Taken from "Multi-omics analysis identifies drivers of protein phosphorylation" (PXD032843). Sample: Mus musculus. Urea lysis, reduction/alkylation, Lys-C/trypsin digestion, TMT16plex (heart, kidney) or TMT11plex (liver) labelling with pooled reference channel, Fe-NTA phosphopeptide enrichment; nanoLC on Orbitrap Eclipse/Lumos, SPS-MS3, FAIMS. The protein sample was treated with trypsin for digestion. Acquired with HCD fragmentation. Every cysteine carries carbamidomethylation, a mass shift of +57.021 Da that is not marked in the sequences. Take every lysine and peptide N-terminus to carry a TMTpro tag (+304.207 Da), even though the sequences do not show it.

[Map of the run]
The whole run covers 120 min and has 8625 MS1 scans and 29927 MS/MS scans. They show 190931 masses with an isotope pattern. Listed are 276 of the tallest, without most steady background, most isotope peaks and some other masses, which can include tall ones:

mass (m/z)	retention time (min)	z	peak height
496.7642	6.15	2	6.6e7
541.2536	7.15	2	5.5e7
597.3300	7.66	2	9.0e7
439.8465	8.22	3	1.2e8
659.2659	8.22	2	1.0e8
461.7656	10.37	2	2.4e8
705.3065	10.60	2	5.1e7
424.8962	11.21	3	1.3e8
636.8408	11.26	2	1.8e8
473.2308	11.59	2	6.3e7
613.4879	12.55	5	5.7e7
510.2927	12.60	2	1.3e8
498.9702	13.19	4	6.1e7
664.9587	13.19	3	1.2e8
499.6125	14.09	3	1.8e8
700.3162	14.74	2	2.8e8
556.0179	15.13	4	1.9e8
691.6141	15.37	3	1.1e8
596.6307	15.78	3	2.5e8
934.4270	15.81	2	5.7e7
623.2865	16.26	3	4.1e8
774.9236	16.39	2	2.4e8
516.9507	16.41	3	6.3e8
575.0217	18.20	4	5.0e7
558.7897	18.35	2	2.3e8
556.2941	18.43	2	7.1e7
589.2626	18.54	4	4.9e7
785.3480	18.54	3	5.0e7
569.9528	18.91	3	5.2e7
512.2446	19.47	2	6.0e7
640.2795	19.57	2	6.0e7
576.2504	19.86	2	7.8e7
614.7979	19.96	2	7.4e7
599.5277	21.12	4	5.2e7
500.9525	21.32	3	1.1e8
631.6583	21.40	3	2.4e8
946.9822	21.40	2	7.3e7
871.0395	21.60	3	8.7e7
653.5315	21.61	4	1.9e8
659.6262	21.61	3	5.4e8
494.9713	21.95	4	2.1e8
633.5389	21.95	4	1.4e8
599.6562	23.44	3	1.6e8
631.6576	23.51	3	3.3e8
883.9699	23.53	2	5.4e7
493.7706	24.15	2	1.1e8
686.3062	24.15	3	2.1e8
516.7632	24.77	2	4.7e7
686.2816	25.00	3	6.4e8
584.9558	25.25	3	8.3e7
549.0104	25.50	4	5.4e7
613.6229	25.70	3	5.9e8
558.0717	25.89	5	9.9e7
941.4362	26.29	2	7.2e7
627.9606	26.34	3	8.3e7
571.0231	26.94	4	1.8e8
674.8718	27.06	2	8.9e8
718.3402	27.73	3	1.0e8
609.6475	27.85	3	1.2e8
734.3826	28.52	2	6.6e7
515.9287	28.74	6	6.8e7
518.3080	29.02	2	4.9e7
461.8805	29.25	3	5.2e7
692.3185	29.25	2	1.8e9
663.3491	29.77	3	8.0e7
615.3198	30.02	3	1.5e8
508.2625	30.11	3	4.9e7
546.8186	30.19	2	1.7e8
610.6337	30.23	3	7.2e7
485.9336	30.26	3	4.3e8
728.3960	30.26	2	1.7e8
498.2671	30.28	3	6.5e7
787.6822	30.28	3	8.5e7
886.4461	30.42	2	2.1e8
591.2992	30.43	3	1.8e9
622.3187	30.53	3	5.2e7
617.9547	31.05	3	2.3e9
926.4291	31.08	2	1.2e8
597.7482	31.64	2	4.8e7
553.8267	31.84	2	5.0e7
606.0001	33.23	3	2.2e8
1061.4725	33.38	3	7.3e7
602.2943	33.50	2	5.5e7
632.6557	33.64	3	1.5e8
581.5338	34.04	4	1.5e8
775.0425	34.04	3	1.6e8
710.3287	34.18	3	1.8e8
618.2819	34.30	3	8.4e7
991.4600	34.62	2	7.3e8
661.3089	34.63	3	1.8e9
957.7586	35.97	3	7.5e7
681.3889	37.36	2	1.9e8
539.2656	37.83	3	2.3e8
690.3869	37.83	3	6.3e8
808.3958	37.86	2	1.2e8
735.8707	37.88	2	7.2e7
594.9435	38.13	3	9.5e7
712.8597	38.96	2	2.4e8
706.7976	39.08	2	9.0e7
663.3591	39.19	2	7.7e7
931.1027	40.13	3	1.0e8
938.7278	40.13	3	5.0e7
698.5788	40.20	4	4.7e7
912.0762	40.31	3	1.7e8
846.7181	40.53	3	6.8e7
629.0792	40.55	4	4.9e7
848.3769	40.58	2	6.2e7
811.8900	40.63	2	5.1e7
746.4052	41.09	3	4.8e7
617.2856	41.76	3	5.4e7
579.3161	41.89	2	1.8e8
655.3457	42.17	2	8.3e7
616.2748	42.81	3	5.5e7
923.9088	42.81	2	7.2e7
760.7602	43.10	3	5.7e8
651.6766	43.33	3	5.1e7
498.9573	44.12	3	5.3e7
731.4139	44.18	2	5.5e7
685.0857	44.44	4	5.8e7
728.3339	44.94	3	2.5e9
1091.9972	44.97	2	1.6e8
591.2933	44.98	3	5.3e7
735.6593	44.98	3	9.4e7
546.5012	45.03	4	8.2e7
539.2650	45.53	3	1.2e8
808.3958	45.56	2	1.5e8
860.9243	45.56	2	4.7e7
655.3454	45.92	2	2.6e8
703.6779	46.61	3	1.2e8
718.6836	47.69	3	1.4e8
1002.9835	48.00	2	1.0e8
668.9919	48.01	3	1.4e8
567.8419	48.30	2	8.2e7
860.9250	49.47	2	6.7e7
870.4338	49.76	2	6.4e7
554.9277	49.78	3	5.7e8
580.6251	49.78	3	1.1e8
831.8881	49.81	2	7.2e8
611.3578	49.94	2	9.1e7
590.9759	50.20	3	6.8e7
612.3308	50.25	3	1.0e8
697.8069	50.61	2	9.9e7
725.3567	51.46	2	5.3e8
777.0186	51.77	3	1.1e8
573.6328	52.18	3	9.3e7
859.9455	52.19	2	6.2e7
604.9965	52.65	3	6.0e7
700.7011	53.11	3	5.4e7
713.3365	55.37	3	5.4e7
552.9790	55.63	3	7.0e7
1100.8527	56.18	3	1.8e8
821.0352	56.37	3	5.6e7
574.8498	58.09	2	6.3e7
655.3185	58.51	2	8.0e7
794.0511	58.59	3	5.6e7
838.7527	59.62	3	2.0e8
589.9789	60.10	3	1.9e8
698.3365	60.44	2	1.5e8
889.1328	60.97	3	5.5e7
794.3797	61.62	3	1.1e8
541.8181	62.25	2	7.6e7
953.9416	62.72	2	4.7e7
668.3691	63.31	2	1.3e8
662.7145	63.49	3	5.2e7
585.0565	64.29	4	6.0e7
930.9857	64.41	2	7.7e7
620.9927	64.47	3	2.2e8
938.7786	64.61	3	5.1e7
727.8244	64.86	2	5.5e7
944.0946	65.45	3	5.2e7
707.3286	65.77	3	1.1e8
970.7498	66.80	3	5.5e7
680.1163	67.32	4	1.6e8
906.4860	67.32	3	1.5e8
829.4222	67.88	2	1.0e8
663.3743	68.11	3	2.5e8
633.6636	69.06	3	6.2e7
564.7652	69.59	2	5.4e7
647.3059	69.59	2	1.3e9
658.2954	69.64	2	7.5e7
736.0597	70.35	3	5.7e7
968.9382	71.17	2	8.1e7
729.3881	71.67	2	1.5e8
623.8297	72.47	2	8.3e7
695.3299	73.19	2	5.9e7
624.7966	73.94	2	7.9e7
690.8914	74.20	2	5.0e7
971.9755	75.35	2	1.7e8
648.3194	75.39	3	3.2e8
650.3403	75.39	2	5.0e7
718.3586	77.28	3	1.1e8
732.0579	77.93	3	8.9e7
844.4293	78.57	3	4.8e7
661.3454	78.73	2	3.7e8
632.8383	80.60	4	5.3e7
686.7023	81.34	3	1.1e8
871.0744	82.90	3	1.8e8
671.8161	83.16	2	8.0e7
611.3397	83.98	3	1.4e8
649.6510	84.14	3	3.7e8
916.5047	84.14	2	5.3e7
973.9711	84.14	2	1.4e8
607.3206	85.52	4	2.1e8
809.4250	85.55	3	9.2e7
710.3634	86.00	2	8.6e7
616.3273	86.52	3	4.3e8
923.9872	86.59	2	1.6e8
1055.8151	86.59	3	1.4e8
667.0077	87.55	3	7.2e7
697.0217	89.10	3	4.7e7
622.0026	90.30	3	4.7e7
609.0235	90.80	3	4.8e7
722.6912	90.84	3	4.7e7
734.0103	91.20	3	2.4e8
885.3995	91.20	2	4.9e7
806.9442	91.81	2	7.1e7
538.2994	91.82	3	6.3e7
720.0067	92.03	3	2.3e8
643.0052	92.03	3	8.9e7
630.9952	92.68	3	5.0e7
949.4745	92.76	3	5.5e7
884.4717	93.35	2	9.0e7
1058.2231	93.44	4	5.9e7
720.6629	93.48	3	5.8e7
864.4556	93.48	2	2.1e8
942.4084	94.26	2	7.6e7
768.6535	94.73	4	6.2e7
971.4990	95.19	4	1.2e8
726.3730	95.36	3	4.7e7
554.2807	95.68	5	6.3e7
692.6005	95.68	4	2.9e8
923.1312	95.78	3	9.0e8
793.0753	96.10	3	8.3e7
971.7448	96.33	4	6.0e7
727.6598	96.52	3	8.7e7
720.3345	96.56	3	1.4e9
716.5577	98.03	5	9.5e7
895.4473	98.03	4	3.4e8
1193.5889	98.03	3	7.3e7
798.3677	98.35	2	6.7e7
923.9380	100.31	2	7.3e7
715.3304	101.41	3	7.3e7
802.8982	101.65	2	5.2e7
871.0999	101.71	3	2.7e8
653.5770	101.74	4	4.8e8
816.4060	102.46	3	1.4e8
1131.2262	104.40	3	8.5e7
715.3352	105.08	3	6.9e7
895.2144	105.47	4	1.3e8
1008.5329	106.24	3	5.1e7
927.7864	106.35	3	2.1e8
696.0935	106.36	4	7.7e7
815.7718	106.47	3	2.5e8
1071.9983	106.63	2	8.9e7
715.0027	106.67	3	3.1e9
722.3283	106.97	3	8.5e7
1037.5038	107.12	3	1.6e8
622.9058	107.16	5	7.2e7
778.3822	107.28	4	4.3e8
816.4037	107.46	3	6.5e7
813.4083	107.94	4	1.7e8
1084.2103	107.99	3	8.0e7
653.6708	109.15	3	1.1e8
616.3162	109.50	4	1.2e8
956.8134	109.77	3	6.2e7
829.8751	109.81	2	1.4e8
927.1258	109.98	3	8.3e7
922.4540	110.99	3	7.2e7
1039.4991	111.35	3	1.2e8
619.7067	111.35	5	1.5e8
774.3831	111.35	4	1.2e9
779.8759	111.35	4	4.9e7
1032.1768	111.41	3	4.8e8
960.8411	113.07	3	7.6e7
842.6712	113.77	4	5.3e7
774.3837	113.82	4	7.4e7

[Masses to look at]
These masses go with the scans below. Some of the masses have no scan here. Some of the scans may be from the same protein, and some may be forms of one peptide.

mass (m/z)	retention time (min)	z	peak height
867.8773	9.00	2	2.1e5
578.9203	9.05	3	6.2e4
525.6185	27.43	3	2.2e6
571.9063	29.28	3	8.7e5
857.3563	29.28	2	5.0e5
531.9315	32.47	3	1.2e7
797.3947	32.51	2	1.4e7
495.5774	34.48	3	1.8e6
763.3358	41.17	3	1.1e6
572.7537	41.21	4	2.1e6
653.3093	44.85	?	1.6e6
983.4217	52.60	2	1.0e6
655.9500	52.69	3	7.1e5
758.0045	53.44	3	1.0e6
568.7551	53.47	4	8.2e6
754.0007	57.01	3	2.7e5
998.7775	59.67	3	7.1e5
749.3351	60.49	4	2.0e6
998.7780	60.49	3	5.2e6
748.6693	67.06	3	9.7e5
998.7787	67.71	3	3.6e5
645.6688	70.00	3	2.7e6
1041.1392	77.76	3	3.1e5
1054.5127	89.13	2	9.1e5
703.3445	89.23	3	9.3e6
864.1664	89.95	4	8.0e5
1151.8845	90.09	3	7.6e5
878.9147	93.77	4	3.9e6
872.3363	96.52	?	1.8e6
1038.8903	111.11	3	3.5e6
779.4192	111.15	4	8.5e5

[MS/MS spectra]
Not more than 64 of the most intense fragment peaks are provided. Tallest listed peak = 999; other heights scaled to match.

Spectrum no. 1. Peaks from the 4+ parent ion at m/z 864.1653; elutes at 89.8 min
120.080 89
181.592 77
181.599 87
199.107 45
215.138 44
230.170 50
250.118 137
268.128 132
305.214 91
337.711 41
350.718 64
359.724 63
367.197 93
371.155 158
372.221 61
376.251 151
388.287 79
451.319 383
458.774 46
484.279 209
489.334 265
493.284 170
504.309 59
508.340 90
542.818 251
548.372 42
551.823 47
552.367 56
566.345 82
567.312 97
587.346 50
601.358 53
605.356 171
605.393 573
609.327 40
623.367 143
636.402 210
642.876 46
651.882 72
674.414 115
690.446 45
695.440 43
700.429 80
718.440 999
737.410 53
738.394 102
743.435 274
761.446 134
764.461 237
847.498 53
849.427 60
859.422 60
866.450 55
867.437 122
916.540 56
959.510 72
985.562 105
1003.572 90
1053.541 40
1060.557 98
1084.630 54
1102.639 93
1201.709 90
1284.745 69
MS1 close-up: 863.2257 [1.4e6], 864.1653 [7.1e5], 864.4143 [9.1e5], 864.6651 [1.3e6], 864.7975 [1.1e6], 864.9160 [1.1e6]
Labelled peaks: y1 = 451.319 | y2 = 566.345 | y3 = 623.367 | y4 = 737.410 | y5 = 866.450 | b1 = 376.251 | b2 = 489.334 | b3 = 636.402 | b4 = 764.461 | y3-H2O = 605.356 | y5-NH3 = 849.427 | b5-H3PO4 = 847.498 | int. PSAD = 371.155 | Imm-F = 120.080 | tag ion = 305.214
Possible sequences:
* ALFQT[+79.9663]PSADVEEANVSETGASVENGDK | 80%
* ALFQTPS[+79.9663]ADVEEANVSETGASVENGDK | 5%
These differ only in where the modification sits.
From: Isoform 3 of Titin (Ttn, A2ASS6-3)

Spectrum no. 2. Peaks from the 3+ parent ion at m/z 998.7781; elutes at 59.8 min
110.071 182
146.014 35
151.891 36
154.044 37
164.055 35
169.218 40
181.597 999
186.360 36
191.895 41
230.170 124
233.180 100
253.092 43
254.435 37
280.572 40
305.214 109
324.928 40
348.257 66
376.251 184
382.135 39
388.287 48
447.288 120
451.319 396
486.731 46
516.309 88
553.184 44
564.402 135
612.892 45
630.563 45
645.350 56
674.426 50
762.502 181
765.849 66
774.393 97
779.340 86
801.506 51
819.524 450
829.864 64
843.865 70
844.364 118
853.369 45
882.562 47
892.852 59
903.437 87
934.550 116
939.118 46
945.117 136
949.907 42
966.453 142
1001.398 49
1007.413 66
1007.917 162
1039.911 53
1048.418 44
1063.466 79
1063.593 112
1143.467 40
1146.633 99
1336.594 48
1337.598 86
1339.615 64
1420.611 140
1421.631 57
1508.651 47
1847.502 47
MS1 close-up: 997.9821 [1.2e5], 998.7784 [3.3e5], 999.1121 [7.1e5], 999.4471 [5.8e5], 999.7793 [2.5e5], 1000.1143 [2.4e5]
Labelled peaks: y1 = 451.319 | y2 = 564.402 | y4 = 762.502 | y5 = 819.524 | y6 = 934.550 | y7 = 1063.593 | b1 = 376.251 | b2 = 447.288 | b12^2 = 892.852 | y5-H2O = 801.506 | y8-CH4SO = 1146.633 | b3-H3PO4 = 516.309 | b4-H3PO4 = 645.350 | b5-H3PO4 = 774.393 | b6-H3PO4 = 903.437 | b7-H3PO4 = 1063.466 | b10-H3PO4 = 1420.611 | b11-H3PO4^2 = 779.340 | b12-H3PO4^2 = 843.865 | a1 = 348.257 | int. DH = 253.092 | int. EDH = 382.135 | Imm-H = 110.071 | tag ion = 305.214 | b12-H3PO4^2+i = 844.364
Possible sequences:
* AAS[+79.9663]EEECLEDHEM[+15.9949]EDGPTLK | 99%
From: Isoform 3 of Titin (Ttn, A2ASS6-3)

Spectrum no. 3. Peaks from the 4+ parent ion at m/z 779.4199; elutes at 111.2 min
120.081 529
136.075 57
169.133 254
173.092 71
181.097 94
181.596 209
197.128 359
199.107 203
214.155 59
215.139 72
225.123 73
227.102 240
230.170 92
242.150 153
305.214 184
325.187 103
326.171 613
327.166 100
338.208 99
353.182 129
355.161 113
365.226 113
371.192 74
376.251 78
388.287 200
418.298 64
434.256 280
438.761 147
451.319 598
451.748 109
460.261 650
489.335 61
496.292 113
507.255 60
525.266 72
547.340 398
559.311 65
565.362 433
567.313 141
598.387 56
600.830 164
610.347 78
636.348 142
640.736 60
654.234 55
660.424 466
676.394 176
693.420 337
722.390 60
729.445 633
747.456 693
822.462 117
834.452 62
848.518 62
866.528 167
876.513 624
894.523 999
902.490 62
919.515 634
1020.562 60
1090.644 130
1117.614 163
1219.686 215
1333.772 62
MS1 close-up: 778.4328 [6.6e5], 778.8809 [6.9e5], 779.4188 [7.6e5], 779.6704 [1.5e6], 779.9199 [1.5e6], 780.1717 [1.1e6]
Labelled peaks: y1 = 451.319 | y2 = 565.362 | y3 = 693.420 | y4 = 822.462 | y5 = 919.515 | y5^2 = 460.261 | y6 = 1020.562 | y7 = 1117.614 | y7^2 = 559.311 | b1 = 434.256 | b2 = 547.340 | b3 = 660.424 | b4 = 747.456 | b5 = 894.523 | b7 = 1090.644 | b8 = 1219.686 | y3-NH3 = 676.394 | y5-NH3 = 902.490 | y5-NH3^2 = 451.748 | y8-H3PO4^2 = 600.830 | y9-H3PO4^2 = 636.348 | y11-H3PO4^2 = 722.390 | b4-H2O = 729.445 | b5-H2O = 876.513 | a5 = 866.528 | int. PV-CO = 169.133 | int. TA = 173.092 | int. PT-H2O = 181.097 | int. PV = 197.128 | int. PT = 199.107 | int. IQ-CO = 214.155 | int. IT = 215.139 | int. PE = 227.102 | int. IQ = 242.150 | int. PVE = 326.171 | int. EIQ-H2O = 353.182 | int. PEQ = 355.161 | int. EIQ = 371.192 | int. PVEIQ = 567.313 | Imm-F = 120.081 | tag ion = 305.214
Possible sequences:
* ELLSFPVEIQITAAT[+79.9663]PTPEQNK | 99%
From: Isoform 3 of Titin (Ttn, A2ASS6-3)

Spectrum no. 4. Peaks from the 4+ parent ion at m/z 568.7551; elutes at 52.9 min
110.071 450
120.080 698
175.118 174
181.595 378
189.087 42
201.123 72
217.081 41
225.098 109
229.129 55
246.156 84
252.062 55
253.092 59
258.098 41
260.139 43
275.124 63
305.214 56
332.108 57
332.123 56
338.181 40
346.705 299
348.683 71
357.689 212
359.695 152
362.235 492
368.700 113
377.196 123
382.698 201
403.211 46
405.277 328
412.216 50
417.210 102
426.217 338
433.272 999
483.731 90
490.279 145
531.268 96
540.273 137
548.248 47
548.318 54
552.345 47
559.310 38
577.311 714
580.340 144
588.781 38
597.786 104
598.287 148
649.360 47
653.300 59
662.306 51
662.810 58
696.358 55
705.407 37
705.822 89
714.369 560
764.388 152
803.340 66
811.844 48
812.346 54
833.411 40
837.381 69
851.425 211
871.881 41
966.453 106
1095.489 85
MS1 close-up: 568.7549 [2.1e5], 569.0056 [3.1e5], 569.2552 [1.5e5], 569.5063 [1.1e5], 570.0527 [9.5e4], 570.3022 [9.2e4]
Labelled peaks: y1 = 175.118 | y2 = 246.156 | y3 = 377.196 | y4 = 490.279 | y5 = 577.311 | y6 = 714.369 | y6^2 = 357.689 | y7 = 851.425 | y7^2 = 426.217 | y8 = 966.453 | y8^2 = 483.731 | y9^2 = 540.273 | y10^2 = 597.786 | y11^2 = 662.306 | y12^2 = 705.822 | b1 = 362.235 | b2 = 433.272 | b3 = 580.340 | y2-NH3 = 229.129 | y6-H2O = 696.358 | y6-H2O^2 = 348.683 | y7-H2O = 833.411 | y7-H2O^2 = 417.210 | y9-H2O^2 = 531.268 | y10-H2O^2 = 588.781 | y11-H2O^2 = 653.300 | b4-H3PO4 = 649.360 | b5-H3PO4 = 764.388 | b8-H3PO4 = 1095.489 | a2 = 405.277 | a3 = 552.345 | int. SE-CO = 189.087 | int. SL = 201.123 | int. SE = 217.081 | int. HS = 225.098 | int. DH = 253.092 | int. HH = 275.124 | int. DSE = 332.108 | int. HSL = 338.181 | Imm-H = 110.071 | Imm-F = 120.080 | tag ion = 305.214 | y10^2+i = 598.287 | y11^2+i = 662.810
Possible sequences:
* GAFS[+79.9663]DSEDIDHHSLMAR | 98%
From: Isoform 3 of Titin (Ttn, A2ASS6-3)

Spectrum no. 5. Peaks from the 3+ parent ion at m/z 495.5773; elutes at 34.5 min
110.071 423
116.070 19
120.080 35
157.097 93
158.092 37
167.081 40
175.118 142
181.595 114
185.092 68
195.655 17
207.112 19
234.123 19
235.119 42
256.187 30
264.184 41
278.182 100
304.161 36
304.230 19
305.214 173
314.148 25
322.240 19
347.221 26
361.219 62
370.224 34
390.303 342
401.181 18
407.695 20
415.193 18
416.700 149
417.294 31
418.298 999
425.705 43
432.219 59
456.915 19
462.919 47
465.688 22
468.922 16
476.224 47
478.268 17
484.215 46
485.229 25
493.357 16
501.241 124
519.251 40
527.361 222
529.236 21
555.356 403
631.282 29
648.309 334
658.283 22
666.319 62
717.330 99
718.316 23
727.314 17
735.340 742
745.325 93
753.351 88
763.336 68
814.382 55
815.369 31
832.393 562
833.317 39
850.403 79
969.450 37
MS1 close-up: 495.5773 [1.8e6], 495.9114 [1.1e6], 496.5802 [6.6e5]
Labelled peaks: y1 = 175.118 | y2 = 304.161 | y3 = 432.219 | y4 = 519.251 | y5 = 666.319 | y6 = 833.317 | y7^2 = 465.688 | b1 = 418.298 | b2 = 555.356 | b2^2 = 278.182 | y1-NH3 = 158.092 | y3-NH3 = 415.193 | y4-H2O = 501.241 | y5-H2O = 648.309 | y6-H3PO4 = 735.340 | y7-H3PO4 = 832.393 | y7-H3PO4^2 = 416.700 | y8-H3PO4 = 969.450 | y8-H3PO4^2 = 485.229 | b4-H3PO4^2 = 361.219 | b6-H3PO4^2 = 478.268 | a1 = 390.303 | a2 = 527.361 | prec-H3PO4^3 = 462.919 | int. HP = 235.119 | Imm-H = 110.071 | Imm-F = 120.080 | tag ion = 305.214
Possible sequences:
* IHPS[+79.9663]FSQER | 75%
* IHPSFS[+79.9663]QER | 20%
These differ only in where the modification sits.
From: Isoform 3 of Titin (Ttn, A2ASS6-3)

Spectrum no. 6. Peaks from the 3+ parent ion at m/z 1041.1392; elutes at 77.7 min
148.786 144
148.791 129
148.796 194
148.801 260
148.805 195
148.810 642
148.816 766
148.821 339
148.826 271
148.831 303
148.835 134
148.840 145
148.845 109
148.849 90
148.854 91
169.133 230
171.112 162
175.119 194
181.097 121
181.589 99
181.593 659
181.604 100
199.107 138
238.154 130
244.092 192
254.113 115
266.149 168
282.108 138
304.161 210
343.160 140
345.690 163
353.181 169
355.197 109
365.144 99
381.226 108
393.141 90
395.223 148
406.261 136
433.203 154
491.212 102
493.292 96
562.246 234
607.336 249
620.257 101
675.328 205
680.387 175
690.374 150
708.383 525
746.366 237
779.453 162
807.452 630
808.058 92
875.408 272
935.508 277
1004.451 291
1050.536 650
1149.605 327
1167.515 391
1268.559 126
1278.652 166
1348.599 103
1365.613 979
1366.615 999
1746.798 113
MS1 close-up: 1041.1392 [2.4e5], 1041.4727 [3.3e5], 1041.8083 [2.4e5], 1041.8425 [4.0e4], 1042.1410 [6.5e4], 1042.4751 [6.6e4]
Labelled peaks: y1 = 175.119 | y2 = 304.161 | y3 = 433.203 | y4 = 562.246 | y5 = 675.328 | y6 = 746.366 | y7 = 875.408 | y8 = 1004.451 | y9 = 1167.515 | y10 = 1268.559 | y11 = 1365.613 | b1 = 406.261 | b2 = 493.292 | b3 = 607.336 | b4 = 708.383 | b5 = 807.452 | b6 = 935.508 | b7 = 1050.536 | b8 = 1149.605 | b9 = 1278.652 | y11-NH3 = 1348.599 | b4-H2O = 690.374 | a4 = 680.387 | a5 = 779.453 | int. PT-CO = 171.112 | int. PT-H2O = 181.097 | int. PT = 199.107 | int. QD = 244.092 | int. VQD = 343.160 | int. PTYE = 491.212 | int. PTYEE = 620.257 | y11+i = 1366.615
Possible sequences:
* TSNTVQDVEDS[+79.9663]PVPTYEEALEEER | 99%
From: Isoform 3 of Titin (Ttn, A2ASS6-3)

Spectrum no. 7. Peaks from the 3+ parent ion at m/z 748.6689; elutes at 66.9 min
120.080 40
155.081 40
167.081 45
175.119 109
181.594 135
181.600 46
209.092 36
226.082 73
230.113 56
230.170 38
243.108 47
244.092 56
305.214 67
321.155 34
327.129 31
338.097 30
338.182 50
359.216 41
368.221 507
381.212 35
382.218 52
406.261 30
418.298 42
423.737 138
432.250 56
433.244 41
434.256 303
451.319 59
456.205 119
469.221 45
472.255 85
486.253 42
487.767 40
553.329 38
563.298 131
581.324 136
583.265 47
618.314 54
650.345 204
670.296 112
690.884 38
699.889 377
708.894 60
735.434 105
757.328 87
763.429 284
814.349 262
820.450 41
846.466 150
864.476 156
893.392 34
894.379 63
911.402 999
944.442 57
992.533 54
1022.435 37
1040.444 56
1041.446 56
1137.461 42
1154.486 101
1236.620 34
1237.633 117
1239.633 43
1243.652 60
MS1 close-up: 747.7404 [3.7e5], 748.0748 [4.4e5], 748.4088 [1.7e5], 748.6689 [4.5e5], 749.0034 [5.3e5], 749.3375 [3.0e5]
Labelled peaks: y1 = 175.119 | y2 = 338.182 | y3 = 469.221 | y4 = 583.265 | y5 = 670.296 | y6 = 757.328 | y7 = 814.349 | y8 = 911.402 | y8^2 = 456.205 | y9 = 1040.444 | y10 = 1154.486 | b1 = 434.256 | b2 = 581.324 | y2-NH3 = 321.155 | y8-H2O = 893.392 | y8-NH3 = 894.379 | y9-H2O = 1022.435 | y10-NH3 = 1137.461 | b3-H3PO4 = 650.345 | b4-H3PO4 = 763.429 | b5-H3PO4 = 864.476 | b5-H2O = 944.442 | b6-H3PO4 = 992.533 | a1 = 406.261 | a2 = 553.329 | int. PG = 155.081 | int. NE-H2O = 226.082 | int. TQ = 230.113 | int. QN = 243.108 | int. NE = 244.092 | Imm-F = 120.080 | tag ion = 305.214 | y9+i = 1041.446
Possible sequences:
* EFS[+79.9663]LTQNEPGSSNMYR | 99%
From: Isoform 3 of Titin (Ttn, A2ASS6-3)

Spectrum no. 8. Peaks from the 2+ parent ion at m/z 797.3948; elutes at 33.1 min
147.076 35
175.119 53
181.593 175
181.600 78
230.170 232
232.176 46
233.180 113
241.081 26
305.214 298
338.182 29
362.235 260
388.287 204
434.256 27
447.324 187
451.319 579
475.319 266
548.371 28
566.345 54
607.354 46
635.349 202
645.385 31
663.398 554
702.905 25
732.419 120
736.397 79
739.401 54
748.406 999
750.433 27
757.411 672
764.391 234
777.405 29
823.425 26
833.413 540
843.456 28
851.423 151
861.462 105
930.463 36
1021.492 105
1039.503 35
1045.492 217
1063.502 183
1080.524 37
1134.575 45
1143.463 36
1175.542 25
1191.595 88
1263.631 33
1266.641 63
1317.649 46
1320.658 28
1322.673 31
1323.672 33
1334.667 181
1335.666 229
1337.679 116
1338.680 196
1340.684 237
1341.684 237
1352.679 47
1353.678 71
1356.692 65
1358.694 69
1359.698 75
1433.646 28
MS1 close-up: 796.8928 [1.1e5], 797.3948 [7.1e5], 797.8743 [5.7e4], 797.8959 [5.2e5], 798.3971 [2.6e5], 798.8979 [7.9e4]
Labelled peaks: y1 = 451.319 | y2 = 566.345 | y3 = 663.398 | b1 = 362.235 | b2 = 475.319 | b3 = 635.349 | b4 = 764.391 | b7 = 1143.463 | y3-H2O = 645.385 | y4-H3PO4 = 732.419 | y5-H3PO4 = 861.462 | y6-H3PO4 = 1021.492 | y7-H3PO4 = 1134.575 | b5-H3PO4 = 833.413 | b6-H3PO4 = 930.463 | b7-H3PO4 = 1045.492 | a2 = 447.324 | a3 = 607.354 | a4 = 736.397 | prec-H3PO4^2 = 748.406 | tag ion = 305.214
Possible sequences:
* GICES[+79.9663]PDK | 99%
From: Isoform 3 of Titin (Ttn, A2ASS6-3)

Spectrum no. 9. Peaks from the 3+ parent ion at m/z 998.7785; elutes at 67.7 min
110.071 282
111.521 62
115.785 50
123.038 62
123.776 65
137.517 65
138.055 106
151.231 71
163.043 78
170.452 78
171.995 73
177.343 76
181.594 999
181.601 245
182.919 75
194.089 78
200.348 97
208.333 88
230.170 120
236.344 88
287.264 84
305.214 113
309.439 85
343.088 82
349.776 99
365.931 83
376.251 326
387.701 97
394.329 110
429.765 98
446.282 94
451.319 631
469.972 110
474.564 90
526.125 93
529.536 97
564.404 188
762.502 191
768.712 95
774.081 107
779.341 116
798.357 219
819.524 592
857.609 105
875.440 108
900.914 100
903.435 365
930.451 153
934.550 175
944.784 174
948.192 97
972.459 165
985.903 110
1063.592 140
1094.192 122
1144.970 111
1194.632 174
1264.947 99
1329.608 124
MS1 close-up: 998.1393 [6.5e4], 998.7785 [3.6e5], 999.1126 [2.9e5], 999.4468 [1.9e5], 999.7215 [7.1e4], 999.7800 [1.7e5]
Same precursor as scan 2, but 8 min later. Shared peaks include that scan's b1, y1, y2, y4, y5, y6 and y7.
Labelled peaks: y1 = 451.319 | y2 = 564.404 | y4 = 762.502 | y5 = 819.524 | y6 = 934.550 | y7 = 1063.592 | b1 = 376.251 | b6-H3PO4 = 903.435 | b11-H3PO4^2 = 779.341 | Imm-H = 110.071 | tag ion = 305.214
Possible sequences:
* AAS[+79.9663]EEECLEDHEM[+15.9949]EDGPTLK | 80%
* AAS[+79.9663]EEECLEDH[+15.9949]EMEDGPTLK | 10%
These differ only in where the modification sits.
From: Isoform 3 of Titin (Ttn, A2ASS6-3)

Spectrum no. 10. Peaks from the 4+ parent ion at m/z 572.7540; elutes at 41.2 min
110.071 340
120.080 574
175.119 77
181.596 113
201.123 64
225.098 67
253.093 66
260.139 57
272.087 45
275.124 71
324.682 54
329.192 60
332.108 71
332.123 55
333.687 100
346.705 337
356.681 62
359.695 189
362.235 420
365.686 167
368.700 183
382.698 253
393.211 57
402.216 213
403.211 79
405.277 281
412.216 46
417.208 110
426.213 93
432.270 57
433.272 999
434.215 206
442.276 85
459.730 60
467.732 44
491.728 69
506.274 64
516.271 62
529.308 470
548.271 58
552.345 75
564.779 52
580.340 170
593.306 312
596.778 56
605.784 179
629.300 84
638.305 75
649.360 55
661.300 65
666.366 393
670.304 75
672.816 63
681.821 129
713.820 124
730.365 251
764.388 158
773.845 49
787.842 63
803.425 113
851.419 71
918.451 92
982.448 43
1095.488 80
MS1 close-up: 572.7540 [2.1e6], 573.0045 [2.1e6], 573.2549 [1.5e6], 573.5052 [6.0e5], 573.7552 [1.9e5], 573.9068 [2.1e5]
Compared with scan 4, this peptide measures about 16.00 Da heavier. Shared peaks include that scan's b1, b2, b3 and y1. Shifted by that mass, divided by the ion's charge: scan 4's y4 to 506.274, y5 to 593.306, y6 to 730.365, y6^2 to 365.686, y7^2 to 434.215.
Labelled peaks: y1 = 175.119 | y4 = 506.274 | y5 = 593.306 | y6 = 730.365 | y6^2 = 365.686 | y7^2 = 434.215 | y8 = 982.448 | y8^2 = 491.728 | y9^2 = 548.271 | y10^2 = 605.784 | y11^2 = 670.304 | y12^2 = 713.820 | b1 = 362.235 | b2 = 433.272 | b3 = 580.340 | y3-CH4SO = 329.192 | y4-CH4SO = 442.276 | y5-CH4SO = 529.308 | y6-CH4SO = 666.366 | y6-CH4SO^2 = 333.687 | y6-H2O^2 = 356.681 | y7-CH4SO = 803.425 | y7-CH4SO^2 = 402.216 | y8-CH4SO = 918.451 | y8-CH4SO^2 = 459.730 | y9-CH4SO^2 = 516.271 | y10-H2O^2 = 596.778 | y11-CH4SO^2 = 638.305 | y11-H2O^2 = 661.300 | y12-CH4SO^2 = 681.821 | b4-H3PO4 = 649.360 | b5-H3PO4 = 764.388 | b6-H3PO4 = 851.419 | b8-H3PO4 = 1095.488 | a2 = 405.277 | a3 = 552.345 | int. SL = 201.123 | int. HS = 225.098 | int. DH = 253.093 | int. HH = 275.124 | int. DSE = 332.108 | Imm-H = 110.071 | Imm-F = 120.080
Possible sequences:
* GAFS[+79.9663]DSEDIDHHSLM[+15.9949]AR | 98%
From: Isoform 3 of Titin (Ttn, A2ASS6-3)

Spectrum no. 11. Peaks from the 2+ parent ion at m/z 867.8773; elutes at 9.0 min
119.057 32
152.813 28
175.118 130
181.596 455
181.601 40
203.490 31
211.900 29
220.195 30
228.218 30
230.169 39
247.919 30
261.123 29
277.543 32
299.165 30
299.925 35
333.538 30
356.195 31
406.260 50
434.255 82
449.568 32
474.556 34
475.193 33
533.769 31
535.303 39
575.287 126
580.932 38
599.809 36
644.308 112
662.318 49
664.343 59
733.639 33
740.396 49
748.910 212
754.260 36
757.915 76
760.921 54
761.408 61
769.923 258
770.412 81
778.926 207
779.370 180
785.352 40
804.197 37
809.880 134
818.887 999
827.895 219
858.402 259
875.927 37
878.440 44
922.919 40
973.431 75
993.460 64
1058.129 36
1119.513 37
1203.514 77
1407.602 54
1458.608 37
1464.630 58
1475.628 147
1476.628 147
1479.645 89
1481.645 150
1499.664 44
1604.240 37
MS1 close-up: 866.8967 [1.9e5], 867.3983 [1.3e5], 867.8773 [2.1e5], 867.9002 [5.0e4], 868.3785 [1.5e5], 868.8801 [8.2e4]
Labelled peaks: y1 = 175.118 | y6 = 575.287 | b1 = 434.255 | b2 = 535.303 | b3 = 664.343 | b4 = 779.370 | b5 = 878.440 | b6 = 993.460 | y7-H3PO4 = 644.308 | y9-H3PO4 = 858.402 | y10-H3PO4 = 973.431 | y12-H3PO4 = 1203.514 | b8-H3PO4 = 1119.513 | a1 = 406.260 | prec-H3PO4^2 = 818.887
Possible sequences:
* ETEDVDS[+79.9663]GGGTQR | 99%
From: Isoform 3 of Titin (Ttn, A2ASS6-3)

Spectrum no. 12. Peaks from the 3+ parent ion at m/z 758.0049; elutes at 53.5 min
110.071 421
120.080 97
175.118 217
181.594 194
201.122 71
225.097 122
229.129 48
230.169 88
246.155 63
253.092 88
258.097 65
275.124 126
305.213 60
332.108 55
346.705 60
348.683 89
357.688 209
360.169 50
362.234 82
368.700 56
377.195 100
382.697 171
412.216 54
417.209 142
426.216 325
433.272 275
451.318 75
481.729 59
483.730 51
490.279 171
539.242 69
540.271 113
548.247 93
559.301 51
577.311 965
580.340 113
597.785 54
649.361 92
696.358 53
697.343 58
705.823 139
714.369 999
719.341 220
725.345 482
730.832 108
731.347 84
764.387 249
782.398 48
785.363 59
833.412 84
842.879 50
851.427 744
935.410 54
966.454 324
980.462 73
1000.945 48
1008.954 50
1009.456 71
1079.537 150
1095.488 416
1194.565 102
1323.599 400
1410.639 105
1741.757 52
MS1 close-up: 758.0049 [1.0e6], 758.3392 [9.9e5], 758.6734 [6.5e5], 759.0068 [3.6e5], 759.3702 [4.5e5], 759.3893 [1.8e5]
The same neutral mass as scan 4, in a different charge state. The peaks in common include that scan's y6^2, y7, y7^2, y8, y8^2, y9^2, y10^2 and y12^2.
Labelled peaks: y1 = 175.118 | y2 = 246.155 | y3 = 377.195 | y4 = 490.279 | y5 = 577.311 | y6 = 714.369 | y6^2 = 357.688 | y7 = 851.427 | y7^2 = 426.216 | y8 = 966.454 | y8^2 = 483.730 | y9 = 1079.537 | y9^2 = 540.271 | y10 = 1194.565 | y10^2 = 597.785 | y11 = 1323.599 | y12 = 1410.639 | y12^2 = 705.823 | b1 = 362.234 | b2 = 433.272 | b3 = 580.340 | y2-NH3 = 229.129 | y3-NH3 = 360.169 | y5-H2O = 559.301 | y6-H2O = 696.358 | y6-NH3 = 697.343 | y6-H2O^2 = 348.683 | y7-H2O = 833.412 | y7-H2O^2 = 417.209 | y15-H3PO4 = 1741.757 | b4-H3PO4 = 649.361 | b5-H3PO4 = 764.387 | b7-H3PO4 = 980.462 | b8-H3PO4 = 1095.488 | b11-H3PO4^2 = 730.832 | b13-H3PO4^2 = 842.879 | prec-H3PO4^3 = 725.345 | int. SL = 201.122 | int. HS = 225.097 | int. DH = 253.092 | int. HH = 275.124 | int. DSE = 332.108 | Imm-H = 110.071 | Imm-F = 120.080 | tag ion = 305.213
Possible sequences:
* GAFS[+79.9663]DSEDIDHHSLMAR | 99%
From: Isoform 3 of Titin (Ttn, A2ASS6-3)

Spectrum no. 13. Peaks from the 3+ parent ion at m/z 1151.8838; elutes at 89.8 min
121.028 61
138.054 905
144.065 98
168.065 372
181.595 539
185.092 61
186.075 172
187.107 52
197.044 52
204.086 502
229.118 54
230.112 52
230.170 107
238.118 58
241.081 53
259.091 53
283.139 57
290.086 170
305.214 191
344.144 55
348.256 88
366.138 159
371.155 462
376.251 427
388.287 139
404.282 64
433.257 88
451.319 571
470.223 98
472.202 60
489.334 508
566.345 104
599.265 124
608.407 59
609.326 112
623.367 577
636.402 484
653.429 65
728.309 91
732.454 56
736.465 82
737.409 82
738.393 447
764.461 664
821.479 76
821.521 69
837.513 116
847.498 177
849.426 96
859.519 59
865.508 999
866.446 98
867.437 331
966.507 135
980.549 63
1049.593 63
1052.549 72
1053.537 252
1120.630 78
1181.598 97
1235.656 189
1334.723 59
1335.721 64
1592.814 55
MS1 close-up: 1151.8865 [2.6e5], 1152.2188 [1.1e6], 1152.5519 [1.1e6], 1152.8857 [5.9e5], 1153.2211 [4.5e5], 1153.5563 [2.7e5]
Labelled peaks: y1 = 451.319 | y2 = 566.345 | y3 = 623.367 | y4 = 737.409 | y5 = 866.446 | y7 = 1052.549 | b1 = 376.251 | b2 = 489.334 | b3 = 636.402 | b4 = 764.461 | b5 = 865.508 | b7 = 1049.593 | b8 = 1120.630 | b9 = 1235.656 | b10 = 1334.723 | b12 = 1592.814 | y5-NH3 = 849.426 | b5-H2O = 847.498 | a1 = 348.256 | a3 = 608.407 | a4 = 736.465 | a5 = 837.513 | int. PS = 185.092 | int. SV = 187.107 | int. VE = 229.118 | int. QT = 230.112 | int. EE-H2O = 241.081 | int. EE = 259.091 | int. DVE = 344.144 | int. PSAD = 371.155 | int. PSADV = 470.223 | int. PSADVE = 599.265 | tag ion = 305.214 | b10+i = 1335.721
Possible sequences:
* ALFQTPSADVEEANVS[+79.9663]ETGASVENGDK | 50%
* ALFQTPSADVEEANVSET[+79.9663]GASVENGDK | 40%
* ALFQTPSADVEEANVSETGAS[+79.9663]VENGDK | 10%
These differ only in where the modification sits.
From: Isoform 3 of Titin (Ttn, A2ASS6-3)

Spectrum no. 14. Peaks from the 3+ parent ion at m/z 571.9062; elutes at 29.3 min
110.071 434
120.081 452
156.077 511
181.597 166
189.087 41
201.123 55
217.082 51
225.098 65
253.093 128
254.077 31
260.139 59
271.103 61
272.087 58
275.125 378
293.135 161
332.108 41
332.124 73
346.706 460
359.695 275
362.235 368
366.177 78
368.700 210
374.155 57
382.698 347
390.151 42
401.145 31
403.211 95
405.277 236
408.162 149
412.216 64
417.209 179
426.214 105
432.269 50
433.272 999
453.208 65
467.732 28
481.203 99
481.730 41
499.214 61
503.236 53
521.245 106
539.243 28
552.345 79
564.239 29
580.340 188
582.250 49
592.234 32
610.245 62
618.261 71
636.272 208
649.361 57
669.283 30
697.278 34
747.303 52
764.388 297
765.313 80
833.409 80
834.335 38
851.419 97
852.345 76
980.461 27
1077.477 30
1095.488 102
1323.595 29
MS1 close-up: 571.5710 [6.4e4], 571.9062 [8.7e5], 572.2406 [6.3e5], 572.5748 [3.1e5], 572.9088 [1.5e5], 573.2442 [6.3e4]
Compared with scan 4, the neutral mass is about 558.29 Da lighter. The peaks in common include that scan's b1, b2 and b3. Moved by the same mass: scan 4's y6 to 156.077 (y1 here), y7 to 293.135 (y2 here), y8 to 408.162 (y3 here).
Labelled peaks: y1 = 156.077 | y2 = 293.135 | y3 = 408.162 | y4 = 521.245 | y5 = 636.272 | y6 = 765.313 | y7 = 852.345 | b1 = 362.235 | b2 = 433.272 | b3 = 580.340 | y2-H2O = 275.125 | y3-H2O = 390.151 | y4-H2O = 503.236 | y5-H2O = 618.261 | y6-H2O = 747.303 | y6-H2O^2 = 374.155 | y7-H2O = 834.335 | y10-H3PO4^2 = 592.234 | b4-H3PO4 = 649.361 | b5-H3PO4 = 764.388 | b6-H3PO4 = 851.419 | b7-H3PO4 = 980.461 | b8-H3PO4 = 1095.488 | b10-H3PO4 = 1323.595 | a2 = 405.277 | a3 = 552.345 | prec-H3PO4^3 = 539.243 | int. SE-CO = 189.087 | int. SE = 217.082 | int. DH-CO = 225.098 | int. DH = 253.093 | int. DSE = 332.108 | int. IDH = 366.177 | int. DIDH = 481.203 | Imm-H = 110.071 | Imm-F = 120.081
Possible sequences:
* GAFS[+79.9663]DSEDIDHH | 99%
From: Isoform 3 of Titin (Ttn, A2ASS6-3)

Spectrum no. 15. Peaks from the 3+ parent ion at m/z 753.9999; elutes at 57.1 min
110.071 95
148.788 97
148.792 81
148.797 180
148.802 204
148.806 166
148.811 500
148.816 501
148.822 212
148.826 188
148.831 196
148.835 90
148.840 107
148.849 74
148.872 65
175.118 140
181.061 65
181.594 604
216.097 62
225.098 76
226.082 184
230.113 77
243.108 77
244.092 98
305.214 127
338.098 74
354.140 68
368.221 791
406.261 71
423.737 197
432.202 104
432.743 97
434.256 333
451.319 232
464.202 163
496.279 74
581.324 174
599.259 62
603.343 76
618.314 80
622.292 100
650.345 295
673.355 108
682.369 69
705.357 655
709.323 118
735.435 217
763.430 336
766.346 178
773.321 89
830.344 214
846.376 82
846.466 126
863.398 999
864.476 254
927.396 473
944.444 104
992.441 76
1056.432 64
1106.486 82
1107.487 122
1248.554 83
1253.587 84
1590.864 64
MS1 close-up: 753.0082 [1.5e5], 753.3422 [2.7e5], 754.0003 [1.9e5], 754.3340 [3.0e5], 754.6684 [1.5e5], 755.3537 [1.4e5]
Compared with scan 7, this peptide measures about 15.99 Da heavier. The peaks in common include that scan's b1, b2 and y1. Moved by the same mass, divided by the ion's charge: that scan's y4 to 599.259, y6 to 773.321, y7 to 830.344, y8 to 927.396, y8^2 to 464.202.
Labelled peaks: y1 = 175.118 | y4 = 599.259 | y6 = 773.321 | y7 = 830.344 | y8 = 927.396 | y8^2 = 464.202 | y9 = 1056.432 | b1 = 434.256 | b2 = 581.324 | y5-CH4SO = 622.292 | y6-CH4SO = 709.323 | y7-CH4SO = 766.346 | y8-CH4SO = 863.398 | y8-CH4SO^2 = 432.202 | y9-CH4SO = 992.441 | y10-CH4SO = 1106.486 | b3-H3PO4 = 650.345 | b4-H3PO4 = 763.430 | b5-H3PO4 = 864.476 | b5-H2O = 944.444 | a1 = 406.261 | tag ion = 305.214
Possible sequences:
* EFS[+79.9663]LTQNEPGSSNM[+15.9949]YR | 95%
From: Isoform 3 of Titin (Ttn, A2ASS6-3)

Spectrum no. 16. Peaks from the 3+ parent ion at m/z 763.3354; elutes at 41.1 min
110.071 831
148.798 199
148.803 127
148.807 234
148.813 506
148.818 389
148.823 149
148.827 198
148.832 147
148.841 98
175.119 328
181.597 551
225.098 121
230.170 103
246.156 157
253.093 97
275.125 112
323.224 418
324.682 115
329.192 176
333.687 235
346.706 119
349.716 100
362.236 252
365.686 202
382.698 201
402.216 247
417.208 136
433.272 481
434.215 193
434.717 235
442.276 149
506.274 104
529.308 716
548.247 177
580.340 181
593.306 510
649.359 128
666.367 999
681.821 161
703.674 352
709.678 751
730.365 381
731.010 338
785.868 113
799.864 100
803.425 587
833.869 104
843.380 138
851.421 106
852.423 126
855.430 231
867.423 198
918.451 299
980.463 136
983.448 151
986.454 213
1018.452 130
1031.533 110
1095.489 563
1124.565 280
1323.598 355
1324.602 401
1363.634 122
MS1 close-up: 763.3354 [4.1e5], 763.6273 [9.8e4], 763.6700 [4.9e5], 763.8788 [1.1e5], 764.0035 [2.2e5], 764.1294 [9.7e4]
Same neutral mass as scan 10, in a different charge state and at about the same time. Recurring here: that scan's b2, b3, y1, y4, y5, y6, y6^2 and y7^2.
Labelled peaks: y1 = 175.119 | y2 = 246.156 | y4 = 506.274 | y5 = 593.306 | y6 = 730.365 | y6^2 = 365.686 | y7 = 867.423 | y7^2 = 434.215 | b1 = 362.236 | b2 = 433.272 | b3 = 580.340 | y3-CH4SO = 329.192 | y4-CH4SO = 442.276 | y5-CH4SO = 529.308 | y6-CH4SO = 666.367 | y6-CH4SO^2 = 333.687 | y7-CH4SO = 803.425 | y7-CH4SO^2 = 402.216 | y8-CH4SO = 918.451 | y9-CH4SO = 1031.533 | b4-H3PO4 = 649.359 | b6-H3PO4 = 851.421 | b7-H3PO4 = 980.463 | b8-H3PO4 = 1095.489 | b10-H3PO4 = 1323.598 | Imm-H = 110.071 | b10-H3PO4+i = 1324.602
Possible sequences:
* GAFS[+79.9663]DSEDIDHHSLM[+15.9949]AR | 95%
From: Isoform 3 of Titin (Ttn, A2ASS6-3)

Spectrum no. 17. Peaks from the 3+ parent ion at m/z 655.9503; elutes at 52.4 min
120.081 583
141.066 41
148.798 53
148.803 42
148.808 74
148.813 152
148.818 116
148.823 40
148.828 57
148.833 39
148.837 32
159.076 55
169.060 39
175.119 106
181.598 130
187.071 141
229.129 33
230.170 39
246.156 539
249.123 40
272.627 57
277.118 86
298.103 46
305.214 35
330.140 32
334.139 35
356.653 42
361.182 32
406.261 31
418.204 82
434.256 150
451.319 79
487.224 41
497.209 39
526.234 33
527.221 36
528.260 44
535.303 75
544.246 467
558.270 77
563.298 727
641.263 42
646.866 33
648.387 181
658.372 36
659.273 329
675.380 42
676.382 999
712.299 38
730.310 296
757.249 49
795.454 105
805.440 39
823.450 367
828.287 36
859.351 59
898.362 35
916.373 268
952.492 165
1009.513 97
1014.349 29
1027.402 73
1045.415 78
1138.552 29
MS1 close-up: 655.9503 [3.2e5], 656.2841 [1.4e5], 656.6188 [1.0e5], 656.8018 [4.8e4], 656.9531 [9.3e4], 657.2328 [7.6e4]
Labelled peaks: y1 = 175.119 | y2 = 246.156 | y3 = 361.182 | y4 = 418.204 | y7 = 757.249 | y8 = 828.287 | y10 = 1014.349 | b1 = 434.256 | b2 = 563.298 | b3 = 676.382 | b4 = 823.450 | b5 = 952.492 | b6 = 1009.513 | b7 = 1138.552 | y2-NH3 = 229.129 | y5-H3PO4 = 487.224 | y6-H3PO4 = 544.246 | y6-H3PO4^2 = 272.627 | y7-H3PO4 = 659.273 | y7-H3PO4^2 = 330.140 | y8-H3PO4 = 730.310 | y9-H3PO4 = 859.351 | y10-H3PO4 = 916.373 | y11-H3PO4 = 1045.415 | b3-H2O = 658.372 | b4-H2O = 805.440 | a1 = 406.261 | a2 = 535.303 | a3 = 648.387 | a4 = 795.454 | int. EG-CO = 159.076 | int. EG-H2O = 169.060 | int. EG = 187.071 | int. FE-CO = 249.123 | int. FE = 277.118 | int. FEG = 334.139 | Imm-F = 120.081 | tag ion = 305.214
Possible sequences:
* EELFEGEADGS[+79.9663]GDAR | 99%
From: Isoform 3 of Titin (Ttn, A2ASS6-3)

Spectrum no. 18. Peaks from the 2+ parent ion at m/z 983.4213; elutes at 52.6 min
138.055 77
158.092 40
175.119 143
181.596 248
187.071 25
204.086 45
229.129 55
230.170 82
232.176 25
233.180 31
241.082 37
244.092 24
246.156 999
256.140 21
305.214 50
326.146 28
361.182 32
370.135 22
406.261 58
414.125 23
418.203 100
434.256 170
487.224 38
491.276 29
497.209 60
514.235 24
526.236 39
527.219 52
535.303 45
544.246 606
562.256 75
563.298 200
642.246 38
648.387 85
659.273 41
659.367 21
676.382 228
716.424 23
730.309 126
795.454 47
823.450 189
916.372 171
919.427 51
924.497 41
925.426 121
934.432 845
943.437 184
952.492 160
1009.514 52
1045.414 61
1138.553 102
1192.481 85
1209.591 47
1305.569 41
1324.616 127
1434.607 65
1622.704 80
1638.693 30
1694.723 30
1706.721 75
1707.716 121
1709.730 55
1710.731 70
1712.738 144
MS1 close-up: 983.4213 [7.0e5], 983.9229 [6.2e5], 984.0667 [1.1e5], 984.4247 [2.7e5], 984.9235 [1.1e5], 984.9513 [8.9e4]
The same neutral mass as scan 17, at another charge and at about the same time. Shared peaks include that scan's b4, b5, b6, b7, y1, y2, y3 and y4.
Labelled peaks: y1 = 175.119 | y2 = 246.156 | y3 = 361.182 | y4 = 418.203 | b1 = 434.256 | b2 = 563.298 | b3 = 676.382 | b4 = 823.450 | b5 = 952.492 | b6 = 1009.514 | b7 = 1138.553 | b8 = 1209.591 | b9 = 1324.616 | y1-NH3 = 158.092 | y2-NH3 = 229.129 | y5-H3PO4 = 487.224 | y6-H3PO4 = 544.246 | y7-H3PO4 = 659.273 | y8-H3PO4 = 730.309 | y10-H3PO4 = 916.372 | y11-H3PO4 = 1045.414 | y12-H3PO4 = 1192.481 | y13-H3PO4 = 1305.569 | y14-H3PO4 = 1434.607 | b13-H3PO4 = 1622.704 | a1 = 406.261 | a2 = 535.303 | a3 = 648.387 | a4 = 795.454 | a5 = 924.497 | prec-H3PO4^2 = 934.432 | int. EG = 187.071 | int. ADG = 244.092 | tag ion = 305.214
Possible sequences:
* EELFEGEADGS[+79.9663]GDAR | 99%
From: Isoform 3 of Titin (Ttn, A2ASS6-3)

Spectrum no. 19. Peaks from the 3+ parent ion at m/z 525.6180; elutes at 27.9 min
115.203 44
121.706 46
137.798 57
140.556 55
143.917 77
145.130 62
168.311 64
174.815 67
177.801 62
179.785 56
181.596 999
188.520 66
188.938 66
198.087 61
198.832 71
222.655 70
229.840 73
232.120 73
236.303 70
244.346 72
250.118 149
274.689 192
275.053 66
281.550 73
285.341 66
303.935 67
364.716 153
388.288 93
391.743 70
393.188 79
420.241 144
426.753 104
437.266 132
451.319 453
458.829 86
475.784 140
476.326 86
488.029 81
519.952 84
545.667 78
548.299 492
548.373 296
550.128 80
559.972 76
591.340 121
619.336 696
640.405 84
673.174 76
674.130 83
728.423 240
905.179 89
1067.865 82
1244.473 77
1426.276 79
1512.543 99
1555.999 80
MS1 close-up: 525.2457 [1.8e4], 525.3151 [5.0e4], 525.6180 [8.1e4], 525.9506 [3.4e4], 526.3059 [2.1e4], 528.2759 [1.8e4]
Labelled peaks: y1 = 451.319 | y2 = 548.373 | y2^2 = 274.689 | b1 = 420.241 | b2 = 548.299 | b3 = 619.336 | a3 = 591.340
Possible sequences:
* DQAIQS[+79.9663]PK | 55%
* another sequence or form | 45%
From: Isoform 3 of Titin (Ttn, A2ASS6-3), if the peptide is right

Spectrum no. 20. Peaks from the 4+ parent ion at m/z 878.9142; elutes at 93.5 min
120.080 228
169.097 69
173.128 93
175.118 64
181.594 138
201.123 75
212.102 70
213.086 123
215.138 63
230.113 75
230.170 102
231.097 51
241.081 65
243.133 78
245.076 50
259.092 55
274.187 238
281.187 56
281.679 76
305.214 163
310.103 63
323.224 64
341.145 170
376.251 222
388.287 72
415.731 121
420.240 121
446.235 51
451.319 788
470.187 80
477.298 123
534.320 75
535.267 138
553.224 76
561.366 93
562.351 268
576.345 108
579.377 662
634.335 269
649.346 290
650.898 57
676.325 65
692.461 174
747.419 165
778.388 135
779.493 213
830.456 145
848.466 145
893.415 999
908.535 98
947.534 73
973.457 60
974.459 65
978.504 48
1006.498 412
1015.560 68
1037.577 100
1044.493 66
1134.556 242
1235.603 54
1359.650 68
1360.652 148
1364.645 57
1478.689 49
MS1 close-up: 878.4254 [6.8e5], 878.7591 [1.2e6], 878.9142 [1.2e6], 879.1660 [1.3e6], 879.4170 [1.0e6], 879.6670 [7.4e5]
Labelled peaks: y1 = 451.319 | y2 = 579.377 | y3 = 692.461 | y4 = 779.493 | y5 = 908.535 | y6 = 1037.577 | b1 = 376.251 | b2 = 477.298 | b3 = 534.320 | b4 = 649.346 | b5 = 778.388 | b6 = 893.415 | b7 = 1006.498 | b8 = 1134.556 | b9 = 1235.603 | b10 = 1364.645 | b11 = 1478.689 | y2-H2O = 561.366 | y2-NH3 = 562.351 | y2-NH3^2 = 281.679 | a7 = 978.504 | int. SL-CO = 173.128 | int. SL = 201.123 | int. QT-H2O = 212.102 | int. PD = 213.086 | int. LE-CO = 215.138 | int. QT = 230.113 | int. TE = 231.097 | int. EE-H2O = 241.081 | int. LE = 243.133 | int. DE = 245.076 | int. EE = 259.092 | int. PDQ = 341.145 | int. PDQE = 470.187 | Imm-F = 120.080 | tag ion = 305.214
Possible sequences:
* ATGDEDLQTENS[+79.9663]PDQETFLEESLQK | 75%
* ATGDEDLQTENSPDQET[+79.9663]FLEESLQK | 25%
These differ only in where the modification sits.
From: Isoform 3 of Titin (Ttn, A2ASS6-3)

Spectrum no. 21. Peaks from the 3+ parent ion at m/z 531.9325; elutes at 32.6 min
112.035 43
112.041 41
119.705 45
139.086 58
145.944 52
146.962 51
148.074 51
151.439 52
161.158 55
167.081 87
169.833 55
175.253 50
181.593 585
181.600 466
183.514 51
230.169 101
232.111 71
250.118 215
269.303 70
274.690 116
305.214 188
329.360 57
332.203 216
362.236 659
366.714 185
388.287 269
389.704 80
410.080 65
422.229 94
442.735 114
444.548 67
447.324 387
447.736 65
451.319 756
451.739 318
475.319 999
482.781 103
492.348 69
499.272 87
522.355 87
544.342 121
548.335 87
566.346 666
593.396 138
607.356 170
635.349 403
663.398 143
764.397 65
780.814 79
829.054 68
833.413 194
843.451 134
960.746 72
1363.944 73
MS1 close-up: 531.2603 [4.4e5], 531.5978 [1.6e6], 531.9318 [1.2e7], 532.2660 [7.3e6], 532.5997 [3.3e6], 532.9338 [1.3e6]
Same neutral mass as scan 8, in a different charge state. The peaks in common include scan 8's b1, b2, b3, b4, y1, y2 and y3.
Labelled peaks: y1 = 451.319 | y2 = 566.346 | y3 = 663.398 | y3^2 = 332.203 | b1 = 362.236 | b2 = 475.319 | b3 = 635.349 | b4 = 764.397 | y2-H2O = 548.335 | y4-H3PO4^2 = 366.714 | b5-H3PO4 = 833.413 | a2 = 447.324 | a3 = 607.356 | prec-H3PO4^3 = 499.272 | tag ion = 305.214
Possible sequences:
* GICES[+79.9663]PDK | 99%
From: Isoform 3 of Titin (Ttn, A2ASS6-3)

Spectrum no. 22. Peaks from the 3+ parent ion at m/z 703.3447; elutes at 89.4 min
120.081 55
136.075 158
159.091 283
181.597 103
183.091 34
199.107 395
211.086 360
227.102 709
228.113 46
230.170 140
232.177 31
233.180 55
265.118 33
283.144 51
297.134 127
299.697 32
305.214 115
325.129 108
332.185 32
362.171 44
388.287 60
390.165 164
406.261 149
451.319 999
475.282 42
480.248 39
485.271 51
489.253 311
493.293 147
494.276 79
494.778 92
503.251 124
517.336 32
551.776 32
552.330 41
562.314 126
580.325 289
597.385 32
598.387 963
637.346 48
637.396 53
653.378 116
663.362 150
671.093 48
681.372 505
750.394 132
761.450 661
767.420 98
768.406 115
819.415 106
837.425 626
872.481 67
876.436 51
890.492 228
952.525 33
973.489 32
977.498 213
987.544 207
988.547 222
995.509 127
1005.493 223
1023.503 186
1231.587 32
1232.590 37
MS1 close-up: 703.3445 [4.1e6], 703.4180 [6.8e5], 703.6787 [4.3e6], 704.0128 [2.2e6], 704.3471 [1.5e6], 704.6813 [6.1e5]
Labelled peaks: y1 = 451.319 | y2 = 598.387 | y2^2 = 299.697 | y3 = 761.450 | y4 = 890.492 | y5 = 987.544 | y5^2 = 494.276 | b1 = 406.261 | b2 = 493.293 | b3 = 580.325 | b4 = 681.372 | b5 = 768.406 | y4-H2O = 872.481 | y5-H2O^2 = 485.271 | b2-H2O = 475.282 | b3-H2O = 562.314 | b4-H2O = 663.362 | b5-H2O = 750.394 | b6-H3PO4 = 837.425 | b7-H3PO4 = 1023.503 | a3 = 552.330 | a4 = 653.378 | int. PE-CO = 199.107 | int. PE = 227.102 | int. PEY = 390.165 | Imm-F = 120.081 | Imm-Y = 136.075 | Imm-W = 159.091 | tag ion = 305.214 | y5^2+i = 494.778 | y5+i = 988.547
Possible sequences:
* TSSTSS[+79.9663]WPEYFK | 95%
From: Isoform 3 of Titin (Ttn, A2ASS6-3)

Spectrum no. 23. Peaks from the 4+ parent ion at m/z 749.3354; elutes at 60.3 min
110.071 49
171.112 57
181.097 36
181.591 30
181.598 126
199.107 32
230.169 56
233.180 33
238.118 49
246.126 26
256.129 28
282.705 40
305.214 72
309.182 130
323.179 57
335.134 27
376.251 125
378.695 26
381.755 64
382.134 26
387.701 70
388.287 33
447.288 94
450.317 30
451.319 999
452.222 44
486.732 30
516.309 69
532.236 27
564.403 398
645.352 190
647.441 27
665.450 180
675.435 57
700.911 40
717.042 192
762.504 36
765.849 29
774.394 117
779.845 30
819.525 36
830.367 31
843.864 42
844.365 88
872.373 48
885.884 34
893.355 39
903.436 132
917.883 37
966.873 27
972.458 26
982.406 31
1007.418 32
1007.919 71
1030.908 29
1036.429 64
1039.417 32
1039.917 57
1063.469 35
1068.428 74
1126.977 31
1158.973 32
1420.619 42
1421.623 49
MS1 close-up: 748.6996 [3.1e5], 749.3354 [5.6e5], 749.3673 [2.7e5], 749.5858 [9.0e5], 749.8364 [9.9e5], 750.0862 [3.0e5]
Same neutral mass as scan 2, at another charge and at about the same time. Shared peaks include scan 2's b1, b2, y1, y2, y4 and y5.
Labelled peaks: y1 = 451.319 | y2 = 564.403 | y2^2 = 282.705 | y3 = 665.450 | y4 = 762.504 | y4^2 = 381.755 | y5 = 819.525 | b1 = 376.251 | b2 = 447.288 | b5 = 872.373 | y3-H2O = 647.441 | b3-H3PO4 = 516.309 | b4-H3PO4 = 645.352 | b5-H3PO4 = 774.394 | b6-H3PO4 = 903.436 | b7-H3PO4 = 1063.469 | b10-H3PO4 = 1420.619 | b12-H3PO4^2 = 843.864 | b15-H3PO4^2 = 1039.417 | int. PT-CO = 171.112 | int. PT-H2O = 181.097 | int. PT = 199.107 | int. GPT-H2O = 238.118 | int. GPT = 256.129 | int. EDH = 382.134 | Imm-H = 110.071 | tag ion = 305.214 | b15-H3PO4^2+i = 1039.917 | b10-H3PO4+i = 1421.623
Possible sequences:
* AAS[+79.9663]EEECLEDHEM[+15.9949]EDGPTLK | 99%
From: Isoform 3 of Titin (Ttn, A2ASS6-3)

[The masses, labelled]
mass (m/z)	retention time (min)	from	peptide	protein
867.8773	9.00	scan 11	ETEDVDS[+79.9663]GGGTQR	Ttn
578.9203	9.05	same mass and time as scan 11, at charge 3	ETEDVDS[+79.9663]GGGTQR	Ttn
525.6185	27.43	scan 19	DQAIQS[+79.9663]PK (uncertain)	Ttn, if the peptide is right
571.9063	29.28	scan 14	GAFS[+79.9663]DSEDIDHH	Ttn
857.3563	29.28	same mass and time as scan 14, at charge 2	GAFS[+79.9663]DSEDIDHH	Ttn
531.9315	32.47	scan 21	GICES[+79.9663]PDK	Ttn
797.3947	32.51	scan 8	GICES[+79.9663]PDK	Ttn
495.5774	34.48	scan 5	IHPS[+79.9663]FSQER (site uncertain)	Ttn
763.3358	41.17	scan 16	GAFS[+79.9663]DSEDIDHHSLM[+15.9949]AR	Ttn
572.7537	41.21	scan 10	GAFS[+79.9663]DSEDIDHHSLM[+15.9949]AR	Ttn
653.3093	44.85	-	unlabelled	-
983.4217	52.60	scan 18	EELFEGEADGS[+79.9663]GDAR	Ttn
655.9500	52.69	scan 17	EELFEGEADGS[+79.9663]GDAR	Ttn
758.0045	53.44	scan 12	GAFS[+79.9663]DSEDIDHHSLMAR	Ttn
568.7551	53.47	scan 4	GAFS[+79.9663]DSEDIDHHSLMAR	Ttn
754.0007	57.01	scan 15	EFS[+79.9663]LTQNEPGSSNM[+15.9949]YR	Ttn
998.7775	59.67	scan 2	AAS[+79.9663]EEECLEDHEM[+15.9949]EDGPTLK	Ttn
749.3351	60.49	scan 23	AAS[+79.9663]EEECLEDHEM[+15.9949]EDGPTLK	Ttn
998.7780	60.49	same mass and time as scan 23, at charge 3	AAS[+79.9663]EEECLEDHEM[+15.9949]EDGPTLK	Ttn
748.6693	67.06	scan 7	EFS[+79.9663]LTQNEPGSSNMYR	Ttn
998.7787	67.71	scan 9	AAS[+79.9663]EEECLEDHEM[+15.9949]EDGPTLK (site uncertain)	Ttn
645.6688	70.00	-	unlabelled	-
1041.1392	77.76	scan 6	TSNTVQDVEDS[+79.9663]PVPTYEEALEEER	Ttn
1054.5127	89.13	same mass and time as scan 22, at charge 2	TSSTSS[+79.9663]WPEYFK	Ttn
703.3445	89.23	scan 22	TSSTSS[+79.9663]WPEYFK	Ttn
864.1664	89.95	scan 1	ALFQT[+79.9663]PSADVEEANVSETGASVENGDK (site uncertain)	Ttn
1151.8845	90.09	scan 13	ALFQTPSADVEEANVS[+79.9663]ETGASVENGDK (site uncertain)	Ttn
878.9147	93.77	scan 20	ATGDEDLQTENS[+79.9663]PDQETFLEESLQK (site uncertain)	Ttn
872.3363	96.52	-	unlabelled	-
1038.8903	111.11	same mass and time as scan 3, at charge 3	ELLSFPVEIQITAAT[+79.9663]PTPEQNK	Ttn
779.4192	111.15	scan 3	ELLSFPVEIQITAAT[+79.9663]PTPEQNK	Ttn

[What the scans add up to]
- Scans 1, 2, 3, 4, 5, 6, 7, 8, 9, 10, 11, 12, 13, 14, 15, 16, 17, 18, 20, 21, 22 and 23: 13 peptides of Isoform 3 of Titin (Ttn, A2ASS6-3). These scans cover residues 3414-3445, 3451-3462, 3752-3776, 3823-3830, 3851-3863, 4028-4036, 4056-4077, 4379-4402, 4448-4463, 4635-4661 and 4670-4689 of its 5508 residues. Scan 19 may belong here too.